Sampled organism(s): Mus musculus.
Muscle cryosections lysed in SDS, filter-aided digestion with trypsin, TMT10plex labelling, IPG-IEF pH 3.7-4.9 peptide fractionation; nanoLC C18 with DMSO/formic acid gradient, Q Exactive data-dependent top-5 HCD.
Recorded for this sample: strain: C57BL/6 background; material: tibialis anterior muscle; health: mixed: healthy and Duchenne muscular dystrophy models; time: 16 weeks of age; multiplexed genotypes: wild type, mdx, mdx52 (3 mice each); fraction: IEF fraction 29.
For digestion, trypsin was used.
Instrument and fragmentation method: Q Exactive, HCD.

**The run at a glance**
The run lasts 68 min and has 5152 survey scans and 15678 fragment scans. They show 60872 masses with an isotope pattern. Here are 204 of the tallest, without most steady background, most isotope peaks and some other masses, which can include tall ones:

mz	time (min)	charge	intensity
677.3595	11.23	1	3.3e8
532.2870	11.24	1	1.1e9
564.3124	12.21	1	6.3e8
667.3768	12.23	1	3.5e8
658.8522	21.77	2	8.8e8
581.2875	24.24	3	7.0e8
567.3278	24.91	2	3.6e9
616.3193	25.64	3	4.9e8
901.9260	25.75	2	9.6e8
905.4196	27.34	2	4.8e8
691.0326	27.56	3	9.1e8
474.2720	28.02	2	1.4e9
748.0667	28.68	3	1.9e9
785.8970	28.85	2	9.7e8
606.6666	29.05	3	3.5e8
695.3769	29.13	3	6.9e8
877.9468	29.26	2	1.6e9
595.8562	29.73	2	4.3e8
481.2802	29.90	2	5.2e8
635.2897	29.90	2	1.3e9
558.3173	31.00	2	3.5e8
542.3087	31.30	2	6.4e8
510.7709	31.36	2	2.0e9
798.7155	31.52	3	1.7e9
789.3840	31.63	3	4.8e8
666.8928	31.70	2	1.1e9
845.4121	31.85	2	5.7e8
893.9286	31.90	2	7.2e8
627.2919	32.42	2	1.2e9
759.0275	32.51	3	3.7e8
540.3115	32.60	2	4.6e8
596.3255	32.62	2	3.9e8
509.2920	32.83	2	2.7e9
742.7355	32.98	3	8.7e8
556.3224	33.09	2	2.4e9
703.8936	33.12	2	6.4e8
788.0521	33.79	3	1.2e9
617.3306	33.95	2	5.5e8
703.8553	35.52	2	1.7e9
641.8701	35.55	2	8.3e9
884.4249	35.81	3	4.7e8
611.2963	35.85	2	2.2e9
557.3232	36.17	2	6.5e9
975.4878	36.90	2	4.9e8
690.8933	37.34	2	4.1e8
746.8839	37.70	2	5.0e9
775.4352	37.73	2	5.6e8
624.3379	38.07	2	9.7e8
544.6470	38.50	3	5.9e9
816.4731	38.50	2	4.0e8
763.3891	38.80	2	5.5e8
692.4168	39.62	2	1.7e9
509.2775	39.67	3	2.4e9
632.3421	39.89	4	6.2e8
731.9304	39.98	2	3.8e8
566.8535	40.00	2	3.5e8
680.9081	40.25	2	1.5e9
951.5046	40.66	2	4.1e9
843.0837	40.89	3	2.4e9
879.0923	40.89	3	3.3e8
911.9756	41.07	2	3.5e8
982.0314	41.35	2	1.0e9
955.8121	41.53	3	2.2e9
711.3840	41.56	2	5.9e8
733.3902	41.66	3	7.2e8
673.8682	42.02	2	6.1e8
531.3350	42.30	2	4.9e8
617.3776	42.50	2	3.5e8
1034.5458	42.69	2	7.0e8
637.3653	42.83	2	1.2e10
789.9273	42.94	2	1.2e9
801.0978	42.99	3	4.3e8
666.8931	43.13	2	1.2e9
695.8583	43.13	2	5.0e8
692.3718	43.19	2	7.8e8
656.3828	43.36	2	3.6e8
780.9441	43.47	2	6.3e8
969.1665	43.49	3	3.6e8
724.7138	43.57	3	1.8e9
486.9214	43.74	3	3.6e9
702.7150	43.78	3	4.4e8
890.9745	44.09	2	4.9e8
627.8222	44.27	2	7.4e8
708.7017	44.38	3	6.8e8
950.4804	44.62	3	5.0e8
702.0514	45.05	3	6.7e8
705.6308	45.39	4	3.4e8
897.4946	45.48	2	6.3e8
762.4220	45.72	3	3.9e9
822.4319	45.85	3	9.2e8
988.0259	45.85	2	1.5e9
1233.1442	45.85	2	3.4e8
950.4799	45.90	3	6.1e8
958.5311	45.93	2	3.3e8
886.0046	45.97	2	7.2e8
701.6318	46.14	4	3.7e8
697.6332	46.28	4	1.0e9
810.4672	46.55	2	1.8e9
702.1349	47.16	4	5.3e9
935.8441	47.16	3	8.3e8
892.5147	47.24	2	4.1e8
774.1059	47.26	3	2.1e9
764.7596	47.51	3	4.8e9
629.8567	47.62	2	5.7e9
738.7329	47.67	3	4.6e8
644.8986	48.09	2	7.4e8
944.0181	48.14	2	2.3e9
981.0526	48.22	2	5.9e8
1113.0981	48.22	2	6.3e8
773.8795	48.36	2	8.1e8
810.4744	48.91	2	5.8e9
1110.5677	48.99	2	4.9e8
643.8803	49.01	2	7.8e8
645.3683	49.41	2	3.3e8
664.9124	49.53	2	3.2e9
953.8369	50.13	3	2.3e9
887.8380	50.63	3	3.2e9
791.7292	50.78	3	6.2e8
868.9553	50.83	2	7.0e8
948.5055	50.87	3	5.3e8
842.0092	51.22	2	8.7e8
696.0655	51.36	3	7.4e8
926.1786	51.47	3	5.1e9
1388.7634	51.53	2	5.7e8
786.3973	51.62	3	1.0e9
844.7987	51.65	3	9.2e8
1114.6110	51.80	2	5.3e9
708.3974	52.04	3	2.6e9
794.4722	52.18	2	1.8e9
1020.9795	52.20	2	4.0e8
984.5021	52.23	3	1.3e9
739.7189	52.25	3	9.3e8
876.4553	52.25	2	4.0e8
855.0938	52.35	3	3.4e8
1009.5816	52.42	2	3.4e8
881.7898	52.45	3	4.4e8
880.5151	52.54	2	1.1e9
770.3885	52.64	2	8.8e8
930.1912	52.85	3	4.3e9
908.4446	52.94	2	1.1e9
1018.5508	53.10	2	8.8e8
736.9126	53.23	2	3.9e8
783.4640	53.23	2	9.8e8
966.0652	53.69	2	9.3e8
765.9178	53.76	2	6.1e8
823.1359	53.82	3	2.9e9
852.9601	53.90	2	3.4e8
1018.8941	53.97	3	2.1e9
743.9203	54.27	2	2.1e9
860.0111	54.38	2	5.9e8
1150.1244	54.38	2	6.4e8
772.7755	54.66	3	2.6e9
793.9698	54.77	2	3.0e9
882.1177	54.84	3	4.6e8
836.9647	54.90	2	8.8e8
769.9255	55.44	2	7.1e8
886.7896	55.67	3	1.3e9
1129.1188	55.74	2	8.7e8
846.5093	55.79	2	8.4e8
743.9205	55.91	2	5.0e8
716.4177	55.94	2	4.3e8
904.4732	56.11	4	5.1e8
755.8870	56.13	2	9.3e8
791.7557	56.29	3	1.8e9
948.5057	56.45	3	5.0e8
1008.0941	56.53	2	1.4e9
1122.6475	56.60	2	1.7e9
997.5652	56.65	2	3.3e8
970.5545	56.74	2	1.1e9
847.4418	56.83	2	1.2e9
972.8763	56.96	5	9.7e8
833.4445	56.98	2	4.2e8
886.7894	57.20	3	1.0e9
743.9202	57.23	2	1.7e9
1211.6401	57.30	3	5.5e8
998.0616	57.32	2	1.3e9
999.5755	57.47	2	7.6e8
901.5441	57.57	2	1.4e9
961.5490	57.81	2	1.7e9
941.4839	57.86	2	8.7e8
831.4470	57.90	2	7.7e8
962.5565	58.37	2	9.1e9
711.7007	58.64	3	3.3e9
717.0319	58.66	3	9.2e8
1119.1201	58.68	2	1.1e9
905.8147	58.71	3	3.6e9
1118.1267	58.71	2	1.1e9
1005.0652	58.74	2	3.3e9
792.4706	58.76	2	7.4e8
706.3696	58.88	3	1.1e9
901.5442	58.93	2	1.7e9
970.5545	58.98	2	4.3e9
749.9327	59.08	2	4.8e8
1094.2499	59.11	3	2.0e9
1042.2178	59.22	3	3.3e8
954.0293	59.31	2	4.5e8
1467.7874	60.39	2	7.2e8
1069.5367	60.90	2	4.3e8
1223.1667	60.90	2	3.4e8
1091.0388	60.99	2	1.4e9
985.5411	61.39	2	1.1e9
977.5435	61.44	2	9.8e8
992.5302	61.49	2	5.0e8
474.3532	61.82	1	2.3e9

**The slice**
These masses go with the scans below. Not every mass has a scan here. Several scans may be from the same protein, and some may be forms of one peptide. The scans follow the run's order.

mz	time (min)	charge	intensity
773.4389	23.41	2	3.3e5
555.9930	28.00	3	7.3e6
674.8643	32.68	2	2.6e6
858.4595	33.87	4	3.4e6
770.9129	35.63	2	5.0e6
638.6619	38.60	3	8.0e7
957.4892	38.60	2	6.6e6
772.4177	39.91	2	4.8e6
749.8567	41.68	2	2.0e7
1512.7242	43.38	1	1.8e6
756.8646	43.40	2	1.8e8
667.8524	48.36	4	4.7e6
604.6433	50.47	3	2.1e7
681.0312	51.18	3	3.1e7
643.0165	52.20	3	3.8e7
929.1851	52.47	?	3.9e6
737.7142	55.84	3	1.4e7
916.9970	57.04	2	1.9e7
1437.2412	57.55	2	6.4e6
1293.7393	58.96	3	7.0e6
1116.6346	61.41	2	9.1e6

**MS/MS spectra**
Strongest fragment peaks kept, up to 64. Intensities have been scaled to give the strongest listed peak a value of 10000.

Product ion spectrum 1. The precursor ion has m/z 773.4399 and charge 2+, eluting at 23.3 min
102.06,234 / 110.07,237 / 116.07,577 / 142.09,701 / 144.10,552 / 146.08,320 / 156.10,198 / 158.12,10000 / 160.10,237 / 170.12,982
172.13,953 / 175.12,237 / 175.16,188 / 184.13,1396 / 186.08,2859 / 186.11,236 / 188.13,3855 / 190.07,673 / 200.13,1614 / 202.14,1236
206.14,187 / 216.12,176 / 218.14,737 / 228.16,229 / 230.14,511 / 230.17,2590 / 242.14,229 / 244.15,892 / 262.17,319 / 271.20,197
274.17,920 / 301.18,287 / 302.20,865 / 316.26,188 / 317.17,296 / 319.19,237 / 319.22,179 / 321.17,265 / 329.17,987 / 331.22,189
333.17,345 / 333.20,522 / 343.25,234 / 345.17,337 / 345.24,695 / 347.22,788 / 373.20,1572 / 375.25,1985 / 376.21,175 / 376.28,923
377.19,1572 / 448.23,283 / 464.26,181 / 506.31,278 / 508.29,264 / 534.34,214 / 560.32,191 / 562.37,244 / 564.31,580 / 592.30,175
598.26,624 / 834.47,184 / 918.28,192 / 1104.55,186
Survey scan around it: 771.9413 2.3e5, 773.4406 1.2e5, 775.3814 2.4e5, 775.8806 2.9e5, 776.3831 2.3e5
Marked peaks: none
Matches: no reliable match

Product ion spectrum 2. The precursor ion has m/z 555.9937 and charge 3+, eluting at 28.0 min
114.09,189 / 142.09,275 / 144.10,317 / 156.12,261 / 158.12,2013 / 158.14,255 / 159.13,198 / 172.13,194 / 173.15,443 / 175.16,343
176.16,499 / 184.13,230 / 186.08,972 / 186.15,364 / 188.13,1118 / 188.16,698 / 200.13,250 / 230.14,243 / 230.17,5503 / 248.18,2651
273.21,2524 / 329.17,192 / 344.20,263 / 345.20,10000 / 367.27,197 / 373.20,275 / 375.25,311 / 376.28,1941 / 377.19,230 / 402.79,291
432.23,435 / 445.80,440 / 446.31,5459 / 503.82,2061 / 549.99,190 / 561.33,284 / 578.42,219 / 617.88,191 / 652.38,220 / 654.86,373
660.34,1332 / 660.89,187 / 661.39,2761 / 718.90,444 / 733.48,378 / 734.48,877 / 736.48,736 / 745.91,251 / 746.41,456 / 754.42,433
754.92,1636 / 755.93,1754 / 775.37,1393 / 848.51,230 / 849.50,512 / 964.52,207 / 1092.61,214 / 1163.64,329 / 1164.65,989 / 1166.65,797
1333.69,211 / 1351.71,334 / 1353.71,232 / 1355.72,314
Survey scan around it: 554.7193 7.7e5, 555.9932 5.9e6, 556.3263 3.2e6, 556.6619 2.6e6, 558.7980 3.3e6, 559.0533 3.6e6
Marked peaks: {"376.28": "y1", "367.27": "y2(2+)", "402.79": "y3(2+)", "446.31": "y4(2+)", "503.82": "y5(2+)", "561.33": "y6(2+)", "617.88": "y7(2+)", "661.39": "y8(2+)", "345.20": "b1", "432.23": "b2", "660.34": "b4", "775.37": "b5", "652.38": "y8-18(2+)", "549.99": "parent-18(3+)", "230.17": "whole tag"}
Matches:
#1 (+229.16)-N(+0.98)SLDDSAK(+229.16)K(+229.16): very high, 99%
From: Signal peptidase complex subunit 2 (Spcs2, Q9CYN2)

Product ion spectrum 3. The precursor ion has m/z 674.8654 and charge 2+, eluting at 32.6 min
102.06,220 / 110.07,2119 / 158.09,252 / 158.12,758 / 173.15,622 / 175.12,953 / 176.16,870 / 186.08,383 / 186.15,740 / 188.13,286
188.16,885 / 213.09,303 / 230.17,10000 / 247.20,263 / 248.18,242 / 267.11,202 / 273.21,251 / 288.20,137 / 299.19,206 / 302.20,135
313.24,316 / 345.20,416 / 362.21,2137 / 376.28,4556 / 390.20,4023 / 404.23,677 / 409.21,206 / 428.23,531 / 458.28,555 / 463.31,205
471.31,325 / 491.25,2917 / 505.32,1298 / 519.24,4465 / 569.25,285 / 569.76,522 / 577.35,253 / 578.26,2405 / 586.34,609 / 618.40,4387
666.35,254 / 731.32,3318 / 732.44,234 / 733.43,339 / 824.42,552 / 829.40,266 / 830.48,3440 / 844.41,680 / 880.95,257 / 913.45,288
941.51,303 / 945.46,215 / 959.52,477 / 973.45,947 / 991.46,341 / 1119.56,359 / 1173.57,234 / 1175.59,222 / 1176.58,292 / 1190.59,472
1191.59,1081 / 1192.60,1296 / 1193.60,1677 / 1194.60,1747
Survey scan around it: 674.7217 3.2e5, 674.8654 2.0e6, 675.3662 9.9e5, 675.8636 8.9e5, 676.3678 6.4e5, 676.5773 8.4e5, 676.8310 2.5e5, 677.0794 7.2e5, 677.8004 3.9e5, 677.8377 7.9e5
Marked peaks: {"376.28": "y1", "505.32": "y2", "618.40": "y3", "733.43": "y4", "830.48": "y5", "959.52": "y6", "390.20": "b1", "519.24": "b2", "731.32": "b4", "844.41": "b5", "973.45": "b6", "941.51": "y6-18", "362.21": "a1", "491.25": "a2", "945.46": "a6", "666.35": "parent-17(2+)", "213.09": "int PD", "102.06": "imm(E)", "230.17": "whole tag"}
Matches:
#1 (+229.16)-C(+57.02)EPDLEK(+229.16): very high, 99%
From: TBC1 domain family member 1 (Tbc1d1, Q60949)

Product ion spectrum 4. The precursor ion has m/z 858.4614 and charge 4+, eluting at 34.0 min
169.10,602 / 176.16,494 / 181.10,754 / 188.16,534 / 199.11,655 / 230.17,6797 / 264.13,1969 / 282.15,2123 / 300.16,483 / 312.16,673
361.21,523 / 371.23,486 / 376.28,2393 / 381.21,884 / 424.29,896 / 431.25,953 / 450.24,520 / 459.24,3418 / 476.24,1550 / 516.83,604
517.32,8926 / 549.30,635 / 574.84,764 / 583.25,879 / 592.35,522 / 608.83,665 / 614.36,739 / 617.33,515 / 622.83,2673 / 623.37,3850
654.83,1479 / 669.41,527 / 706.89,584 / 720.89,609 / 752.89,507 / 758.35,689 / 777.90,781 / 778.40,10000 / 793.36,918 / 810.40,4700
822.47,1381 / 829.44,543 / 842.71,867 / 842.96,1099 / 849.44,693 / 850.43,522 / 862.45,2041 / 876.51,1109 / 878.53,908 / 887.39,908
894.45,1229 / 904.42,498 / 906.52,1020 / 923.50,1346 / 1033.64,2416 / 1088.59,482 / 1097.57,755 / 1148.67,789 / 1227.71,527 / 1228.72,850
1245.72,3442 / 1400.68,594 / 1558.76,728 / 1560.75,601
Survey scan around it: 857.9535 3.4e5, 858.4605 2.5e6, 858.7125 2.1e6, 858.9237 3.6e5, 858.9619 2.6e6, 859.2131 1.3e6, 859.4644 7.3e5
Marked peaks: {"376.28": "y1", "424.29": "y3(2+)", "1033.64": "y5", "517.32": "y5(2+)", "1148.67": "y6", "574.84": "y6(2+)", "1245.72": "y7", "623.37": "y7(2+)", "822.47": "y11(2+)", "906.52": "y13(2+)", "459.24": "b3", "654.83": "b8(2+)", "752.89": "b10(2+)", "810.40": "b11(2+)", "894.45": "b13(2+)", "1227.71": "y7-18", "614.36": "y7-18(2+)", "758.35": "b6-64", "887.39": "b7-64", "431.25": "a3", "169.10": "int PA", "181.10": "int PT-18", "199.11": "int PT", "282.15": "int PTT-18", "300.16": "int PTT", "312.16": "int PVD", "669.41": "int K(+229.16)PVD", "230.17": "whole tag"}
Matches:
#1 (+229.16)-GGDM(+15.99)SEEK(+229.16)PVDPAPTTVPDGENK(+229.16)K(+229.16): high, 90%
From: Thioredoxin-related transmembrane protein 2 (Tmx2, Q9D710)

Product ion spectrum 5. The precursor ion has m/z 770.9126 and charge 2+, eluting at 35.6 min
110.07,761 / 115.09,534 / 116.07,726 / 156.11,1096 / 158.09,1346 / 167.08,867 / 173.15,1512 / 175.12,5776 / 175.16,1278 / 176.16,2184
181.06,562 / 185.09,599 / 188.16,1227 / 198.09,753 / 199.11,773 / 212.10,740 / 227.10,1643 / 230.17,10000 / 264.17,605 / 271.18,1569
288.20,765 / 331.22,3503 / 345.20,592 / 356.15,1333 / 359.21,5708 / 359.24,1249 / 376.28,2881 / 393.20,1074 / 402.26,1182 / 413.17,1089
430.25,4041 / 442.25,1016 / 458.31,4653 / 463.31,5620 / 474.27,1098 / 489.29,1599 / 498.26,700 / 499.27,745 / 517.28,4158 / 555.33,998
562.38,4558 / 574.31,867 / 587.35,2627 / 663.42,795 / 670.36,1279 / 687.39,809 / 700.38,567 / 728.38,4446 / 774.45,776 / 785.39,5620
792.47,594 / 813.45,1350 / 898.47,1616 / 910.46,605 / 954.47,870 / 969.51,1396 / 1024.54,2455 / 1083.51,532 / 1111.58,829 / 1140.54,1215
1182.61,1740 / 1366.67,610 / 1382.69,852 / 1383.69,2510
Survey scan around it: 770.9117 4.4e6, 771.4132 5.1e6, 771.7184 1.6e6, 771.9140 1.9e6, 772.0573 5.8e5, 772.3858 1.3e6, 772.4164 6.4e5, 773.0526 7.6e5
Marked peaks: {"175.12": "y1", "288.20": "y2", "458.31": "y4", "587.35": "y5", "813.45": "y7", "1024.54": "y9", "1111.58": "y10", "1182.61": "y11", "359.21": "b1", "430.25": "b2", "517.28": "b3", "728.38": "b5", "954.47": "b7", "1083.51": "b8", "1140.54": "b9", "158.09": "y1-17", "271.18": "y2-17", "910.46": "y8-17", "499.27": "b3-18", "331.22": "a1", "402.26": "a2", "489.29": "a3", "700.38": "a5", "167.08": "int SP-18", "185.09": "int SP", "199.11": "int PE-28", "212.10": "int PN", "227.10": "int PE", "356.15": "int PEE", "413.17": "int PEEG", "230.17": "whole tag"}
Matches:
#1 (+229.16)-EASPNPEEGIIR: very high, 99%
From: Plexin-B2 (Plxnb2, B2RXS4)

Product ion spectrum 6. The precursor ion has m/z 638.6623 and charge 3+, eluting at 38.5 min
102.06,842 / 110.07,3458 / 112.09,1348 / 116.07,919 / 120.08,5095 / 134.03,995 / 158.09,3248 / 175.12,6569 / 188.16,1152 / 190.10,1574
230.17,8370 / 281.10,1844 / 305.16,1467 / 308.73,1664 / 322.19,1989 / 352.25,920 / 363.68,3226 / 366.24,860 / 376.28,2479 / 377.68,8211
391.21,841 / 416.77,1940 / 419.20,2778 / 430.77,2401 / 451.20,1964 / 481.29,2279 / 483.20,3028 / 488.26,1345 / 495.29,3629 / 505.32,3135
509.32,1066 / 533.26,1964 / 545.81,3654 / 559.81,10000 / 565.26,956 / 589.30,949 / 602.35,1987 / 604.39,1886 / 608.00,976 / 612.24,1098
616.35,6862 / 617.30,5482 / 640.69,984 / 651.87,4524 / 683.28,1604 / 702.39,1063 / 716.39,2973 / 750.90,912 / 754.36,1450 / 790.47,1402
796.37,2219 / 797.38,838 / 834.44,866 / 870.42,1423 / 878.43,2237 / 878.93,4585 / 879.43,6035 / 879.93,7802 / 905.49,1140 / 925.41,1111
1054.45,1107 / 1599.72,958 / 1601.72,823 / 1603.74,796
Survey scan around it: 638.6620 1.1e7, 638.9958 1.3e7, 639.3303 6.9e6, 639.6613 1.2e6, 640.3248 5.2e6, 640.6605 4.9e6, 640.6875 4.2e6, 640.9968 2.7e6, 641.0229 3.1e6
Marked peaks: none
Matches: no reliable match

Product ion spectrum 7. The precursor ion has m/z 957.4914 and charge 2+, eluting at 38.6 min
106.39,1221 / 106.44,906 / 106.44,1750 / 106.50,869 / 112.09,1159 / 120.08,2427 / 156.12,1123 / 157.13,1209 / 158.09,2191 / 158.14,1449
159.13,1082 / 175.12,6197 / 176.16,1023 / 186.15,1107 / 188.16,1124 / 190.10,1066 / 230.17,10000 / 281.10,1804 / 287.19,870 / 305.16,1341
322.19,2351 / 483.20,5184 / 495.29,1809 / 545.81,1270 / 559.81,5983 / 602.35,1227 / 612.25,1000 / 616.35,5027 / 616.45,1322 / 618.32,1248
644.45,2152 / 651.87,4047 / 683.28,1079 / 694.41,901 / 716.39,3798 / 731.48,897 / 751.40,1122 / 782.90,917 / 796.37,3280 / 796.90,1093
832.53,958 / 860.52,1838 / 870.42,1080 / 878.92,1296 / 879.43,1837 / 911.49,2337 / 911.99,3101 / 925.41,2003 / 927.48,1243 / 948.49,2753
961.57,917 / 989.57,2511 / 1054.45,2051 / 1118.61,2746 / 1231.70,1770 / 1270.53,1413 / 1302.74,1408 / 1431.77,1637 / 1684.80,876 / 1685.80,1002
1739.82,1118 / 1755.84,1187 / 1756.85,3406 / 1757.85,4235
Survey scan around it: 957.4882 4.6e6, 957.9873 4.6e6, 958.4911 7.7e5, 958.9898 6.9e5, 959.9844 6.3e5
Marked peaks: {"483.20": "y3", "612.25": "y4", "683.28": "y5", "796.37": "y6", "925.41": "y7", "1054.45": "y8", "1270.53": "y10", "287.19": "b1", "644.45": "b2", "731.48": "b3", "860.52": "b4", "989.57": "b5", "1118.61": "b6", "559.81": "b6(2+)", "1231.70": "b7", "616.35": "b7(2+)", "1302.74": "b8", "651.87": "b8(2+)", "1431.77": "b9", "716.39": "b9(2+)", "158.09": "y1-18", "305.16": "y2-18", "616.45": "a2", "832.53": "a4", "961.57": "a5", "948.49": "parent-18(2+)", "120.08": "imm(F)", "230.17": "whole tag"}
Matches:
#1 (+229.16)-GK(+229.16)SEEELAEC(+57.02)FR(+0.98): low, 45%
From: Troponin C, skeletal muscle (Tnnc2, P20801), if the peptide is right

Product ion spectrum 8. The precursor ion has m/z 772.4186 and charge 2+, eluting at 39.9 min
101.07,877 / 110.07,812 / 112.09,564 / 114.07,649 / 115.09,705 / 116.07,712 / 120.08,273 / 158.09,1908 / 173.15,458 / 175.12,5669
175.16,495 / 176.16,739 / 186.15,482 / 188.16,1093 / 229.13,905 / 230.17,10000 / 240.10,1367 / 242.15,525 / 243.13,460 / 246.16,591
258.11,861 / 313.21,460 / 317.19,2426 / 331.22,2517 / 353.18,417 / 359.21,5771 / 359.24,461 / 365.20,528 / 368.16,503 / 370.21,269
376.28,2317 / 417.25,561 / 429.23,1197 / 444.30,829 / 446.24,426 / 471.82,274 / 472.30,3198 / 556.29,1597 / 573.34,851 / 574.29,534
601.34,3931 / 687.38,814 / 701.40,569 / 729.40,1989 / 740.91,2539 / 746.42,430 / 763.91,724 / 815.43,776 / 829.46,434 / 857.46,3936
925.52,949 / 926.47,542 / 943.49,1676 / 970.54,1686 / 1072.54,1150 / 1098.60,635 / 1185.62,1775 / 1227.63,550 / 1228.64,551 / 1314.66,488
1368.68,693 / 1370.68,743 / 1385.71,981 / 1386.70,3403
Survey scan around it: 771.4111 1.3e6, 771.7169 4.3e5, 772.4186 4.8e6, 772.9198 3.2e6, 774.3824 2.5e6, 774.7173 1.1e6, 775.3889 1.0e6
Marked peaks: {"175.12": "y1", "246.16": "y2", "317.19": "y3", "446.24": "y4", "574.29": "y5", "687.38": "y6", "815.43": "y7", "943.49": "y8", "1072.54": "y9", "1185.62": "y10", "359.21": "b1", "472.30": "b2", "601.34": "b3", "729.40": "b4", "857.46": "b5", "970.54": "b6", "1098.60": "b7", "1227.63": "b8", "158.09": "y1-17", "229.13": "y2-17", "926.47": "y8-17", "331.22": "a1", "444.30": "a2", "573.34": "a3", "701.40": "a4", "829.46": "a5", "763.91": "parent-17(2+)", "240.10": "int EQ-18", "242.15": "int QL", "243.13": "int LE", "258.11": "int EQ", "370.21": "int QQL", "101.07": "imm(Q)", "112.09": "imm(R-17)", "230.17": "whole tag", "1228.64": "b8+i"}
Matches:
#1 (+229.16)-ELEQQLQEAAR: very high, 99%
From: Pleckstrin homology-like domain family B member 1 (Phldb1, Q6PDH0)

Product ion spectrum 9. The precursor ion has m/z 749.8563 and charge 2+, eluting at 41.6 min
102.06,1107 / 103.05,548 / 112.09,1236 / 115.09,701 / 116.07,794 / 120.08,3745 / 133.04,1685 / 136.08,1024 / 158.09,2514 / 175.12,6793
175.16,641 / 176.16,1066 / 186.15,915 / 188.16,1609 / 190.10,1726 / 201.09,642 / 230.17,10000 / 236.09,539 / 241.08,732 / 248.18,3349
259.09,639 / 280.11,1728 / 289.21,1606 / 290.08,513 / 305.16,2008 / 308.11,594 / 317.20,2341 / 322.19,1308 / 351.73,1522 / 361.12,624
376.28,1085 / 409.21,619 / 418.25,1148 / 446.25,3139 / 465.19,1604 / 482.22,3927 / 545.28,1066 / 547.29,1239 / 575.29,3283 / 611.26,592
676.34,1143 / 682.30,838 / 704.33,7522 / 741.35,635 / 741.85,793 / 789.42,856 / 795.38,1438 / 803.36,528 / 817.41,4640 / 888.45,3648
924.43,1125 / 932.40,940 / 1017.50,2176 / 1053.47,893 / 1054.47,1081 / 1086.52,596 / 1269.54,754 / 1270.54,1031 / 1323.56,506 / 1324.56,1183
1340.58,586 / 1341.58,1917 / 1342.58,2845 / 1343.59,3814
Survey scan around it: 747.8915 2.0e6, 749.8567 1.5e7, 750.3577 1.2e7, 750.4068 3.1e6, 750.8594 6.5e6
Marked peaks: {"175.12": "y1", "322.19": "y2", "482.22": "y3", "611.26": "y4", "682.30": "y5", "795.38": "y6", "924.43": "y7", "1053.47": "y8", "317.20": "b1", "446.25": "b2", "575.29": "b3", "704.33": "b4", "817.41": "b5", "888.45": "b6", "1017.50": "b7", "158.09": "y1-17", "305.16": "y2-17", "465.19": "y3-17", "289.21": "a1", "418.25": "a2", "547.29": "a3", "676.34": "a4", "789.42": "a5", "201.09": "int AE", "241.08": "int EE-18", "259.09": "int EE", "280.11": "int C(+57.02)F-28", "290.08": "int EC(+57.02)", "308.11": "int C(+57.02)F", "361.12": "int AEC(+57.02)", "102.06": "imm(E)", "112.09": "imm(R-17)", "120.08": "imm(F)", "133.04": "imm(C(cam))", "230.17": "whole tag", "1054.47": "y8+i"}
Matches:
#1 (+229.16)-SEEELAEC(+57.02)FR: very high, 99%
From: Troponin C, skeletal muscle (Tnnc2, P20801)

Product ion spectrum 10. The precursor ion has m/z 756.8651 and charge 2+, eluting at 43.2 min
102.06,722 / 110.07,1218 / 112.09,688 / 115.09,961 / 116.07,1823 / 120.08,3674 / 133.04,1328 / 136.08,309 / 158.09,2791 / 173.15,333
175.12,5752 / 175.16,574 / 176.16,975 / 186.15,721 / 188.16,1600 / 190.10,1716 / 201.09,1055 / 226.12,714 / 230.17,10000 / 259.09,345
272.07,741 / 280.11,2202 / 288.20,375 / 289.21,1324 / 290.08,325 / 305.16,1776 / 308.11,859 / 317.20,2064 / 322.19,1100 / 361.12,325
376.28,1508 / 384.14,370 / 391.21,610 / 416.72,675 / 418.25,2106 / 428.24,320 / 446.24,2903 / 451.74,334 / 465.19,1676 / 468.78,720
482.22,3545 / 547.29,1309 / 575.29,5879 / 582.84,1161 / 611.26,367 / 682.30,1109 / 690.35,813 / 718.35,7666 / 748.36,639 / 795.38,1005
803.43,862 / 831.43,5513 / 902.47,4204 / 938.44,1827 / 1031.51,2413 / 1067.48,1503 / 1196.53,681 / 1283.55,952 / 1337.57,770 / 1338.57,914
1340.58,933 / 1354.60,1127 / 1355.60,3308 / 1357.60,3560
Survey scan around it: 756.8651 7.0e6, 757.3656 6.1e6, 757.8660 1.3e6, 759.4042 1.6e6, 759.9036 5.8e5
Compared with scan 9, this peptide measures about 14.02 Da heavier. Recurring here: that scan's b2, b3, y1, y2, y3, y4, y5 and y6. Moved by the same mass: scan 9's b4 to 718.35, b5 to 831.43, b6 to 902.47, b7 to 1031.51, y7 to 938.44.
Marked peaks: {"175.12": "y1", "322.19": "y2", "482.22": "y3", "611.26": "y4", "682.30": "y5", "795.38": "y6", "938.44": "y7", "1067.48": "y8", "1196.53": "y9", "317.20": "b1", "446.24": "b2", "575.29": "b3", "718.35": "b4", "831.43": "b5", "902.47": "b6", "1031.51": "b7", "158.09": "y1-17", "305.16": "y2-17", "465.19": "y3-17", "428.24": "b2-18", "289.21": "a1", "418.25": "a2", "547.29": "a3", "690.35": "a4", "803.43": "a5", "748.36": "parent-17(2+)", "201.09": "int AE", "259.09": "int EE", "272.07": "int EC(+57.02)-18", "280.11": "int C(+57.02)F-28", "290.08": "int EC(+57.02)", "308.11": "int C(+57.02)F", "361.12": "int AEC(+57.02)", "102.06": "imm(E)", "112.09": "imm(R-17)", "120.08": "imm(F)", "133.04": "imm(C(cam))", "230.17": "whole tag"}
Matches:
#1 (+229.16)-SEEE(+14.02)LAEC(+57.02)FR: high, 90%
From: Troponin C, skeletal muscle (Tnnc2, P20801)

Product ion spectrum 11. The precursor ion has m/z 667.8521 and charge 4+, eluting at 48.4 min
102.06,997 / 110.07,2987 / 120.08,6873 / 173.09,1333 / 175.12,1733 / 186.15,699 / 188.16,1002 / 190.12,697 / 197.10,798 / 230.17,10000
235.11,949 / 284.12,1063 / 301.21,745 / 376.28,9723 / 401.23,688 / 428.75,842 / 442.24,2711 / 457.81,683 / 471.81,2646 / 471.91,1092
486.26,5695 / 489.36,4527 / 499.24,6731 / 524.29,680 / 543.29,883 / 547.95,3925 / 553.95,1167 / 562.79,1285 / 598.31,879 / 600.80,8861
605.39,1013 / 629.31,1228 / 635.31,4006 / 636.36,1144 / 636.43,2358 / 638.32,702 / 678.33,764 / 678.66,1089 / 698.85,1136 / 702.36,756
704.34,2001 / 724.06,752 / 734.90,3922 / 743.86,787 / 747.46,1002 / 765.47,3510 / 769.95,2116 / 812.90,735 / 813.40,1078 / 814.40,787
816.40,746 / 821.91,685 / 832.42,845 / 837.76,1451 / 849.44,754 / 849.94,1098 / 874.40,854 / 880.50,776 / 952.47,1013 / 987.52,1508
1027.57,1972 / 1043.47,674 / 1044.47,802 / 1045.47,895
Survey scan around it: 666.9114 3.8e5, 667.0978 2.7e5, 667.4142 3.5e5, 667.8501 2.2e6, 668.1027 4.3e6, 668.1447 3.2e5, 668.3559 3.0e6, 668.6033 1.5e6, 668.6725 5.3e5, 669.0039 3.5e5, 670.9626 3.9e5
Marked peaks: {"376.28": "y1", "489.36": "y2", "636.43": "y3", "765.47": "y4", "880.50": "y5", "1027.57": "y6", "734.90": "y10(2+)", "849.44": "y12(2+)", "486.26": "b5(2+)", "543.29": "b6(2+)", "600.80": "b7(2+)", "629.31": "b8(2+)", "471.91": "b9(3+)", "547.95": "b11(3+)", "952.47": "b13(2+)", "635.31": "b13(3+)", "678.33": "b14(3+)", "747.46": "y4-18", "562.79": "y7-18(2+)", "499.24": "b3-18", "428.75": "b4-18(2+)", "698.85": "b9-17(2+)", "812.90": "b11-17(2+)", "442.24": "int DGRI", "102.06": "imm(E)", "120.08": "imm(F)", "230.17": "whole tag", "678.66": "b14(3+)+i", "813.40": "b11-17(2+)+i", "849.94": "y12(2+)+i"}
Matches:
#1 (+229.16)-DGDK(+229.16)N(-17.03)NDGRIDFDEFLK(+229.16): moderate, 65%
From: Troponin C, skeletal muscle (Tnnc2, P20801), if the peptide is right

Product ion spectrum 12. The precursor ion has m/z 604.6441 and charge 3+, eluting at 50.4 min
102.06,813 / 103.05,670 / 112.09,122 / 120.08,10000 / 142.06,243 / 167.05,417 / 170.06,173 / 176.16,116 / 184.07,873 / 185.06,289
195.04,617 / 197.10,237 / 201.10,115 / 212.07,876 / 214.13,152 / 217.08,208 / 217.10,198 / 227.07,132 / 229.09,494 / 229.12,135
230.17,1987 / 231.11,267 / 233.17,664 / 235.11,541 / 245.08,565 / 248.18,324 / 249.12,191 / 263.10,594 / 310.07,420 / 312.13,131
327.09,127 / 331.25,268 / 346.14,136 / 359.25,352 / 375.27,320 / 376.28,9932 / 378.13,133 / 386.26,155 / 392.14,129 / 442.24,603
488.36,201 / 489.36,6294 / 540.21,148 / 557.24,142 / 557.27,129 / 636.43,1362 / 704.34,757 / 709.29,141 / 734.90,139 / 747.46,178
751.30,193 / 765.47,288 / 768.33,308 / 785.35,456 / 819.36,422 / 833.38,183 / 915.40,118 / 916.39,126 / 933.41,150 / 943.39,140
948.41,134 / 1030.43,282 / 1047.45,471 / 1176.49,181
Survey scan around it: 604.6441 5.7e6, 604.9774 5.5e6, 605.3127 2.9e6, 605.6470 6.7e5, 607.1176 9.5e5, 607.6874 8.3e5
Marked peaks: {"376.28": "y1", "489.36": "y2", "636.43": "y3", "765.47": "y4", "734.90": "y10(2+)", "229.09": "b2", "557.24": "b5", "785.35": "b7", "1047.45": "b9", "1176.49": "b10", "359.25": "y1-17", "747.46": "y4-18", "212.07": "b2-17", "327.09": "b3-17", "540.21": "b5-17", "768.33": "b7-17", "915.40": "b8-17", "1030.43": "b9-17", "201.10": "a2", "214.13": "int GR", "217.08": "int DE-28", "227.07": "int DE-18", "229.12": "int ID", "235.11": "int DF-28", "245.08": "int DE", "263.10": "int DF", "378.13": "int DFD", "392.14": "int FDE", "442.24": "int DGRI", "102.06": "imm(E)", "112.09": "imm(R-17)", "120.08": "imm(F)", "230.17": "whole tag"}
Matches:
#1 NNDGRIDFDEFLK(+229.16): very high, 99%
From: Troponin C, skeletal muscle (Tnnc2, P20801)

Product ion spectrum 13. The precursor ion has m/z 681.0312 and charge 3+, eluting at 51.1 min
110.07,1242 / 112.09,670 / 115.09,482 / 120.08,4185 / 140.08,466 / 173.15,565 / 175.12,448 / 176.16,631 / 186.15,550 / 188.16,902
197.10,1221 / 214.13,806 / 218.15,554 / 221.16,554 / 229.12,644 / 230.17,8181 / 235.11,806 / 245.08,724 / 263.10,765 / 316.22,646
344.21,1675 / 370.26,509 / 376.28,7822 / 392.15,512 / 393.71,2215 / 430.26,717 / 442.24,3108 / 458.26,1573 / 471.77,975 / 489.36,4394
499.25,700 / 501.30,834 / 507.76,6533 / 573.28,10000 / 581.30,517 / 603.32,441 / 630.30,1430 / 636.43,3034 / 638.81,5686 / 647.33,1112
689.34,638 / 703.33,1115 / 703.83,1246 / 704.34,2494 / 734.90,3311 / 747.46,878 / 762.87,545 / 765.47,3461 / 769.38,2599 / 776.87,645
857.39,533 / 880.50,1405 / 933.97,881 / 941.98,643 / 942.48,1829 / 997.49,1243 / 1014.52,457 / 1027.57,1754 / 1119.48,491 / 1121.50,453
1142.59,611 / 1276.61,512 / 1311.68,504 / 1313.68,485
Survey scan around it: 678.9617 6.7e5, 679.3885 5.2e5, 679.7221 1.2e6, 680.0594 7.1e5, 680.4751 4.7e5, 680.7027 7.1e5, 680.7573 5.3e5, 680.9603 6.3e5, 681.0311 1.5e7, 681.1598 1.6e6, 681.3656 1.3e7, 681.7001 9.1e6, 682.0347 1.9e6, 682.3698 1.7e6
Relative to scan 12, this peptide measures about 229.16 Da heavier. The peaks in common include scan 12's y1, y2, y3, y4 and y10(2+). Moved by the same mass: that scan's b2 to 458.26, b7 to 1014.52, b9 to 1276.61.
Marked peaks: {"376.28": "y1", "489.36": "y2", "636.43": "y3", "765.47": "y4", "880.50": "y5", "1027.57": "y6", "1142.59": "y7", "734.90": "y10(2+)", "344.21": "b1", "458.26": "b2", "573.28": "b3", "630.30": "b4", "393.71": "b5(2+)", "1014.52": "b7", "507.76": "b7(2+)", "581.30": "b8(2+)", "1276.61": "b9", "638.81": "b9(2+)", "703.33": "b10(2+)", "776.87": "b11(2+)", "747.46": "y4-18", "769.38": "b5-17", "997.49": "b7-17", "499.25": "b7-17(2+)", "316.22": "a1", "430.26": "a2", "214.13": "int GR", "229.12": "int ID", "235.11": "int DF-28", "245.08": "int DE", "263.10": "int DF", "392.15": "int FDE", "442.24": "int DGRI", "112.09": "imm(R-17)", "120.08": "imm(F)", "230.17": "whole tag", "703.83": "b10(2+)+i"}
Matches:
#1 (+229.16)-NNDGRIDFDEFLK(+229.16): very high, 99%
From: Troponin C, skeletal muscle (Tnnc2, P20801)

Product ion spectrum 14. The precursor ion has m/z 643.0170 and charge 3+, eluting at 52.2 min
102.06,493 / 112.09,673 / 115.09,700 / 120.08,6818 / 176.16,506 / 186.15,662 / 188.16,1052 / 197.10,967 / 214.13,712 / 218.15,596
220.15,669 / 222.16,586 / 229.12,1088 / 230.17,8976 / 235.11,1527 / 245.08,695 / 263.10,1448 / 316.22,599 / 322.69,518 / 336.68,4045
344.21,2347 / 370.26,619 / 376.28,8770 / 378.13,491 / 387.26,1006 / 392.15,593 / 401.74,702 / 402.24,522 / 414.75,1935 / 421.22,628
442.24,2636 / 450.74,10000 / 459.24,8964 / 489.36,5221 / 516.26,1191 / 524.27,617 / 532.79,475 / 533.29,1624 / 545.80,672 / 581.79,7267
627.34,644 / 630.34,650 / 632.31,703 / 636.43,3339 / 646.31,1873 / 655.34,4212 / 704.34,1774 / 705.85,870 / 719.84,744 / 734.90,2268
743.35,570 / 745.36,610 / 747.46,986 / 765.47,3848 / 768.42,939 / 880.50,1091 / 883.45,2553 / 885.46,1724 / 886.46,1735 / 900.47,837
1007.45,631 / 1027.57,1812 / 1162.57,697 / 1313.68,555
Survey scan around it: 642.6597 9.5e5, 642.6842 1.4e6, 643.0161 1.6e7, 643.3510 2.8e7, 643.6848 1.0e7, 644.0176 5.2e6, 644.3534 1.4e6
Relative to scan 13, the neutral mass is about 114.04 Da lighter. Recurring here: that scan's b1, y1, y2, y3, y4, y5, y6 and y10(2+). Shifted by that mass, divided by the ion's charge: scan 13's b3 to 459.24 (b2 here), b4 to 516.26 (b3 here), b5(2+) to 336.68 (b4(2+) here), b7 to 900.47 (b6 here), b7(2+) to 450.74 (b6(2+) here).
Marked peaks: {"376.28": "y1", "489.36": "y2", "636.43": "y3", "765.47": "y4", "880.50": "y5", "1027.57": "y6", "734.90": "y10(2+)", "344.21": "b1", "459.24": "b2", "516.26": "b3", "336.68": "b4(2+)", "900.47": "b6", "450.74": "b6(2+)", "524.27": "b7(2+)", "1162.57": "b8", "581.79": "b8(2+)", "646.31": "b9(2+)", "719.84": "b10(2+)", "747.46": "y4-18", "655.34": "b4-17", "768.42": "b5-17", "883.45": "b6-17", "316.22": "a1", "214.13": "int GR", "229.12": "int ID", "235.11": "int DF-28", "245.08": "int DE", "263.10": "int DF", "378.13": "int DFD", "392.15": "int FDE", "442.24": "int DGRI", "102.06": "imm(E)", "112.09": "imm(R-17)", "120.08": "imm(F)", "230.17": "whole tag"}
Matches:
#1 (+229.16)-NDGRIDFDEFLK(+229.16): very high, 99%
From: Troponin C, skeletal muscle (Tnnc2, P20801)

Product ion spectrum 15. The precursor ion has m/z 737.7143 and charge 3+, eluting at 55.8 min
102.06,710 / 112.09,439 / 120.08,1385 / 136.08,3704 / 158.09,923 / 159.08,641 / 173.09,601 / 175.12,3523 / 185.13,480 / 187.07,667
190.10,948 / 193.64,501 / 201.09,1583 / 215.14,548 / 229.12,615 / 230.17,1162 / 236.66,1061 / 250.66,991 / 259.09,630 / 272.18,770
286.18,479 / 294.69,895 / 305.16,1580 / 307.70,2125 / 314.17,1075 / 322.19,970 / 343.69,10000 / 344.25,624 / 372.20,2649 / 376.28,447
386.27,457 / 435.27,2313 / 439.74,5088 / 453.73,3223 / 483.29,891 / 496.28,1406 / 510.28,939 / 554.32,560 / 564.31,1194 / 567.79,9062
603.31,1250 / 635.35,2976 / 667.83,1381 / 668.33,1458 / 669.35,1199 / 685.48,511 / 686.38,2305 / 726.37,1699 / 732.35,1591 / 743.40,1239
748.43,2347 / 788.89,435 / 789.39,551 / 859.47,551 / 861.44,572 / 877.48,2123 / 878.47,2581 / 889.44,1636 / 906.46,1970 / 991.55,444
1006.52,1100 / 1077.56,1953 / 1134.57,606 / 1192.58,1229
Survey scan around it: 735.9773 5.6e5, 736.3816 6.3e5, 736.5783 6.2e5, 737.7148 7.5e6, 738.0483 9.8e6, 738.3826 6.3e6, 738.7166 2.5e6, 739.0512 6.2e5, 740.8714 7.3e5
Marked peaks: {"175.12": "y1", "322.19": "y2", "435.27": "y3", "564.31": "y4", "635.35": "y5", "748.43": "y6", "877.48": "y7", "1006.52": "y8", "1077.56": "y9", "1192.58": "y10", "386.27": "b1", "193.64": "b1(2+)", "250.66": "b2(2+)", "286.18": "b3(2+)", "686.38": "b4", "343.69": "b4(2+)", "743.40": "b5", "372.20": "b5(2+)", "906.46": "b6", "453.73": "b6(2+)", "510.28": "b7(2+)", "1134.57": "b8", "567.79": "b8(2+)", "603.31": "b9(2+)", "667.83": "b10(2+)", "732.35": "b11(2+)", "788.89": "b12(2+)", "158.09": "y1-17", "305.16": "y2-17", "859.47": "y7-18", "483.29": "b2-17", "554.32": "b3-17", "669.35": "b4-17", "726.37": "b5-17", "889.44": "b6-17", "878.47": "a6", "159.08": "int AD-28", "173.09": "int AE-28", "185.13": "int LA", "187.07": "int AD", "201.09": "int AE", "229.12": "int ID", "259.09": "int EE", "314.17": "int ELA", "102.06": "imm(E)", "112.09": "imm(R-17)", "120.08": "imm(F)", "136.08": "imm(Y)", "230.17": "whole tag", "668.33": "b10(2+)+i", "789.39": "b12(2+)+i"}
Matches:
#1 (+229.16)-RNADGYIDAEELAEIFR: very high, 99%
From: Troponin C, skeletal muscle (Tnnc2, P20801)

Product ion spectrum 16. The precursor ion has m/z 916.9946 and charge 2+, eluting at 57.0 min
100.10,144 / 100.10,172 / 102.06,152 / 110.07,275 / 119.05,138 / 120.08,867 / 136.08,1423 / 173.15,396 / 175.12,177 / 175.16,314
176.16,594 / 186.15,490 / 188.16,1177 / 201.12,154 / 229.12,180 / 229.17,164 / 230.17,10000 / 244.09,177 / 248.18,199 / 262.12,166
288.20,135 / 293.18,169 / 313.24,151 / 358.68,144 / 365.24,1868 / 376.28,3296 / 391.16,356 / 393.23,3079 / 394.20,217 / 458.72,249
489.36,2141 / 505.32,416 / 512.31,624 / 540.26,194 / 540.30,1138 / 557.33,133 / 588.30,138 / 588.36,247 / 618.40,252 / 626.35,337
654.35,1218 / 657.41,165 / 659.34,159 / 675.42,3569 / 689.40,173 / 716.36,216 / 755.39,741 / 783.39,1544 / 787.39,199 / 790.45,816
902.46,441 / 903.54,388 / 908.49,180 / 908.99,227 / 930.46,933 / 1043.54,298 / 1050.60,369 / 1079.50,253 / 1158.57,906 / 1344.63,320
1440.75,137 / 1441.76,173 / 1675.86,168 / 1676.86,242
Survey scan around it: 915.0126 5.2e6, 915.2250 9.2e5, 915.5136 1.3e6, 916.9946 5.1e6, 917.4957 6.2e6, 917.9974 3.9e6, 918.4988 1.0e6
Marked peaks: {"376.28": "y1", "489.36": "y2", "618.40": "y3", "675.42": "y4", "790.45": "y5", "903.54": "y6", "1050.60": "y7", "1440.75": "y10", "393.23": "b1", "540.30": "b2", "654.35": "b3", "783.39": "b4", "930.46": "b5", "1043.54": "b6", "1158.57": "b7", "1344.63": "b9", "657.41": "y4-18", "365.24": "a1", "512.31": "a2", "626.35": "a3", "755.39": "a4", "902.46": "a5", "908.49": "parent-17(2+)", "201.12": "int LD-28", "229.12": "int LD", "244.09": "int NE", "262.12": "int FN", "391.16": "int FNE", "102.06": "imm(E)", "120.08": "imm(F)", "136.08": "imm(Y)", "230.17": "whole tag", "908.99": "parent-17(2+)+i", "1441.76": "y10+i"}
Matches:
#1 (+229.16)-YFNEFLDGELK(+229.16): very high, 99%
From: Exocyst complex component 5 (Exoc5, Q3TPX4)

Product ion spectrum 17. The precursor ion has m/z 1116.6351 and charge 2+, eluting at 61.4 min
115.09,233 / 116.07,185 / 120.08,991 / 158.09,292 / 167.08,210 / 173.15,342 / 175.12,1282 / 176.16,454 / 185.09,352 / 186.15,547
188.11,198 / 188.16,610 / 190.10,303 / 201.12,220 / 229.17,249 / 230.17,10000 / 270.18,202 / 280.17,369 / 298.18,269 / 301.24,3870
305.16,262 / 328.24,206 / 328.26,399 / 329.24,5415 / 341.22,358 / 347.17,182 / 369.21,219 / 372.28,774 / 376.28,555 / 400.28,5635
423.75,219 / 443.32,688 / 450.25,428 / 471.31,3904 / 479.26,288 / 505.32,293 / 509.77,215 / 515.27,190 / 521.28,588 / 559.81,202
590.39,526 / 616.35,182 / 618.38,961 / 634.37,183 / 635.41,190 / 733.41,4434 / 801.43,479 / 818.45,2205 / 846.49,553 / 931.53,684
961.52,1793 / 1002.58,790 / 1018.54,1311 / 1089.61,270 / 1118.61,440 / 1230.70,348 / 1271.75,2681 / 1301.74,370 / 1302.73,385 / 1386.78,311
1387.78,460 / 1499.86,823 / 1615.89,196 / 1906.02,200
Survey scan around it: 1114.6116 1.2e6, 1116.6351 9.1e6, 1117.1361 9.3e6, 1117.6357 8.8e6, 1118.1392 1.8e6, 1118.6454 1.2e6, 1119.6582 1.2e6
Marked peaks: {"175.12": "y1", "450.25": "y4", "521.28": "y5", "634.37": "y6", "818.45": "y8", "931.53": "y9", "1002.58": "y10", "1271.75": "y13", "1386.78": "y14", "1499.86": "y15", "329.24": "b1", "400.28": "b2", "471.31": "b3", "618.38": "b4", "733.41": "b5", "846.49": "b6", "961.52": "b7", "1018.54": "b8", "1230.70": "b10", "1301.74": "b11", "158.09": "y1-17", "305.16": "y2-17", "801.43": "y8-17", "301.24": "a1", "372.28": "a2", "443.32": "a3", "590.39": "a4", "167.08": "int PS-18", "185.09": "int PS", "201.12": "int SI", "270.18": "int GVL", "280.17": "int LPS-18", "298.18": "int LPS", "341.22": "int GVLA", "347.17": "int AGAF", "369.21": "int ALPS", "120.08": "imm(F)", "230.17": "whole tag", "1302.73": "b11+i", "1387.78": "y14+i"}
Matches:
#1 (+229.16)-VAAFDLDGVLALPSIAGAFR: very high, 99%
From: Bifunctional epoxide hydrolase 2 (Ephx2, P34914)

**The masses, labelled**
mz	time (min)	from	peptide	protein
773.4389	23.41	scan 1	not assigned	-
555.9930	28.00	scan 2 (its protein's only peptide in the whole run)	(+229.16)-N(+0.98)SLDDSAK(+229.16)K(+229.16)	Spcs2 (rests on one peptide)
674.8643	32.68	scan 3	(+229.16)-C(+57.02)EPDLEK(+229.16)	Tbc1d1
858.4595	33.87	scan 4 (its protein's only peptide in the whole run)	(+229.16)-GGDM(+15.99)SEEK(+229.16)PVDPAPTTVPDGENK(+229.16)K(+229.16)	Tmx2 (rests on one peptide)
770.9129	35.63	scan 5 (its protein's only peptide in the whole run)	(+229.16)-EASPNPEEGIIR	Plxnb2 (rests on one peptide)
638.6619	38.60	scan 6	not assigned	-
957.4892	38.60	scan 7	(+229.16)-GK(+229.16)SEEELAEC(+57.02)FR(+0.98) (only a guess)	Tnnc2, if the peptide is right
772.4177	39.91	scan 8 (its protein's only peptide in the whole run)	(+229.16)-ELEQQLQEAAR	Phldb1 (rests on one peptide)
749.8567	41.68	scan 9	(+229.16)-SEEELAEC(+57.02)FR	Tnnc2
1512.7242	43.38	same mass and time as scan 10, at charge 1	(+229.16)-SEEE(+14.02)LAEC(+57.02)FR	Tnnc2
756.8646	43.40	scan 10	(+229.16)-SEEE(+14.02)LAEC(+57.02)FR	Tnnc2
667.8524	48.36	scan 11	(+229.16)-DGDK(+229.16)N(-17.03)NDGRIDFDEFLK(+229.16) (uncertain)	Tnnc2, if the peptide is right
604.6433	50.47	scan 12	NNDGRIDFDEFLK(+229.16)	Tnnc2
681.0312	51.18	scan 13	(+229.16)-NNDGRIDFDEFLK(+229.16)	Tnnc2
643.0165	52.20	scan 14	(+229.16)-NDGRIDFDEFLK(+229.16)	Tnnc2
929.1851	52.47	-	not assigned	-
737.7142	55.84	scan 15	(+229.16)-RNADGYIDAEELAEIFR	Tnnc2
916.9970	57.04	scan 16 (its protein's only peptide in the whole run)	(+229.16)-YFNEFLDGELK(+229.16)	Exoc5 (rests on one peptide)
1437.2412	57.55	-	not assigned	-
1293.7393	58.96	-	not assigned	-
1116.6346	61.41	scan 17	(+229.16)-VAAFDLDGVLALPSIAGAFR	Ephx2

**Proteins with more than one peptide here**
- Scans 9, 10, 12, 13, 14 and 15: 4 peptides of Troponin C, skeletal muscle (Tnnc2, P20801). These scans cover residues 92-101, 105-121 and 142-154 of its 160 residues. Scans 7 and 11 may belong here too.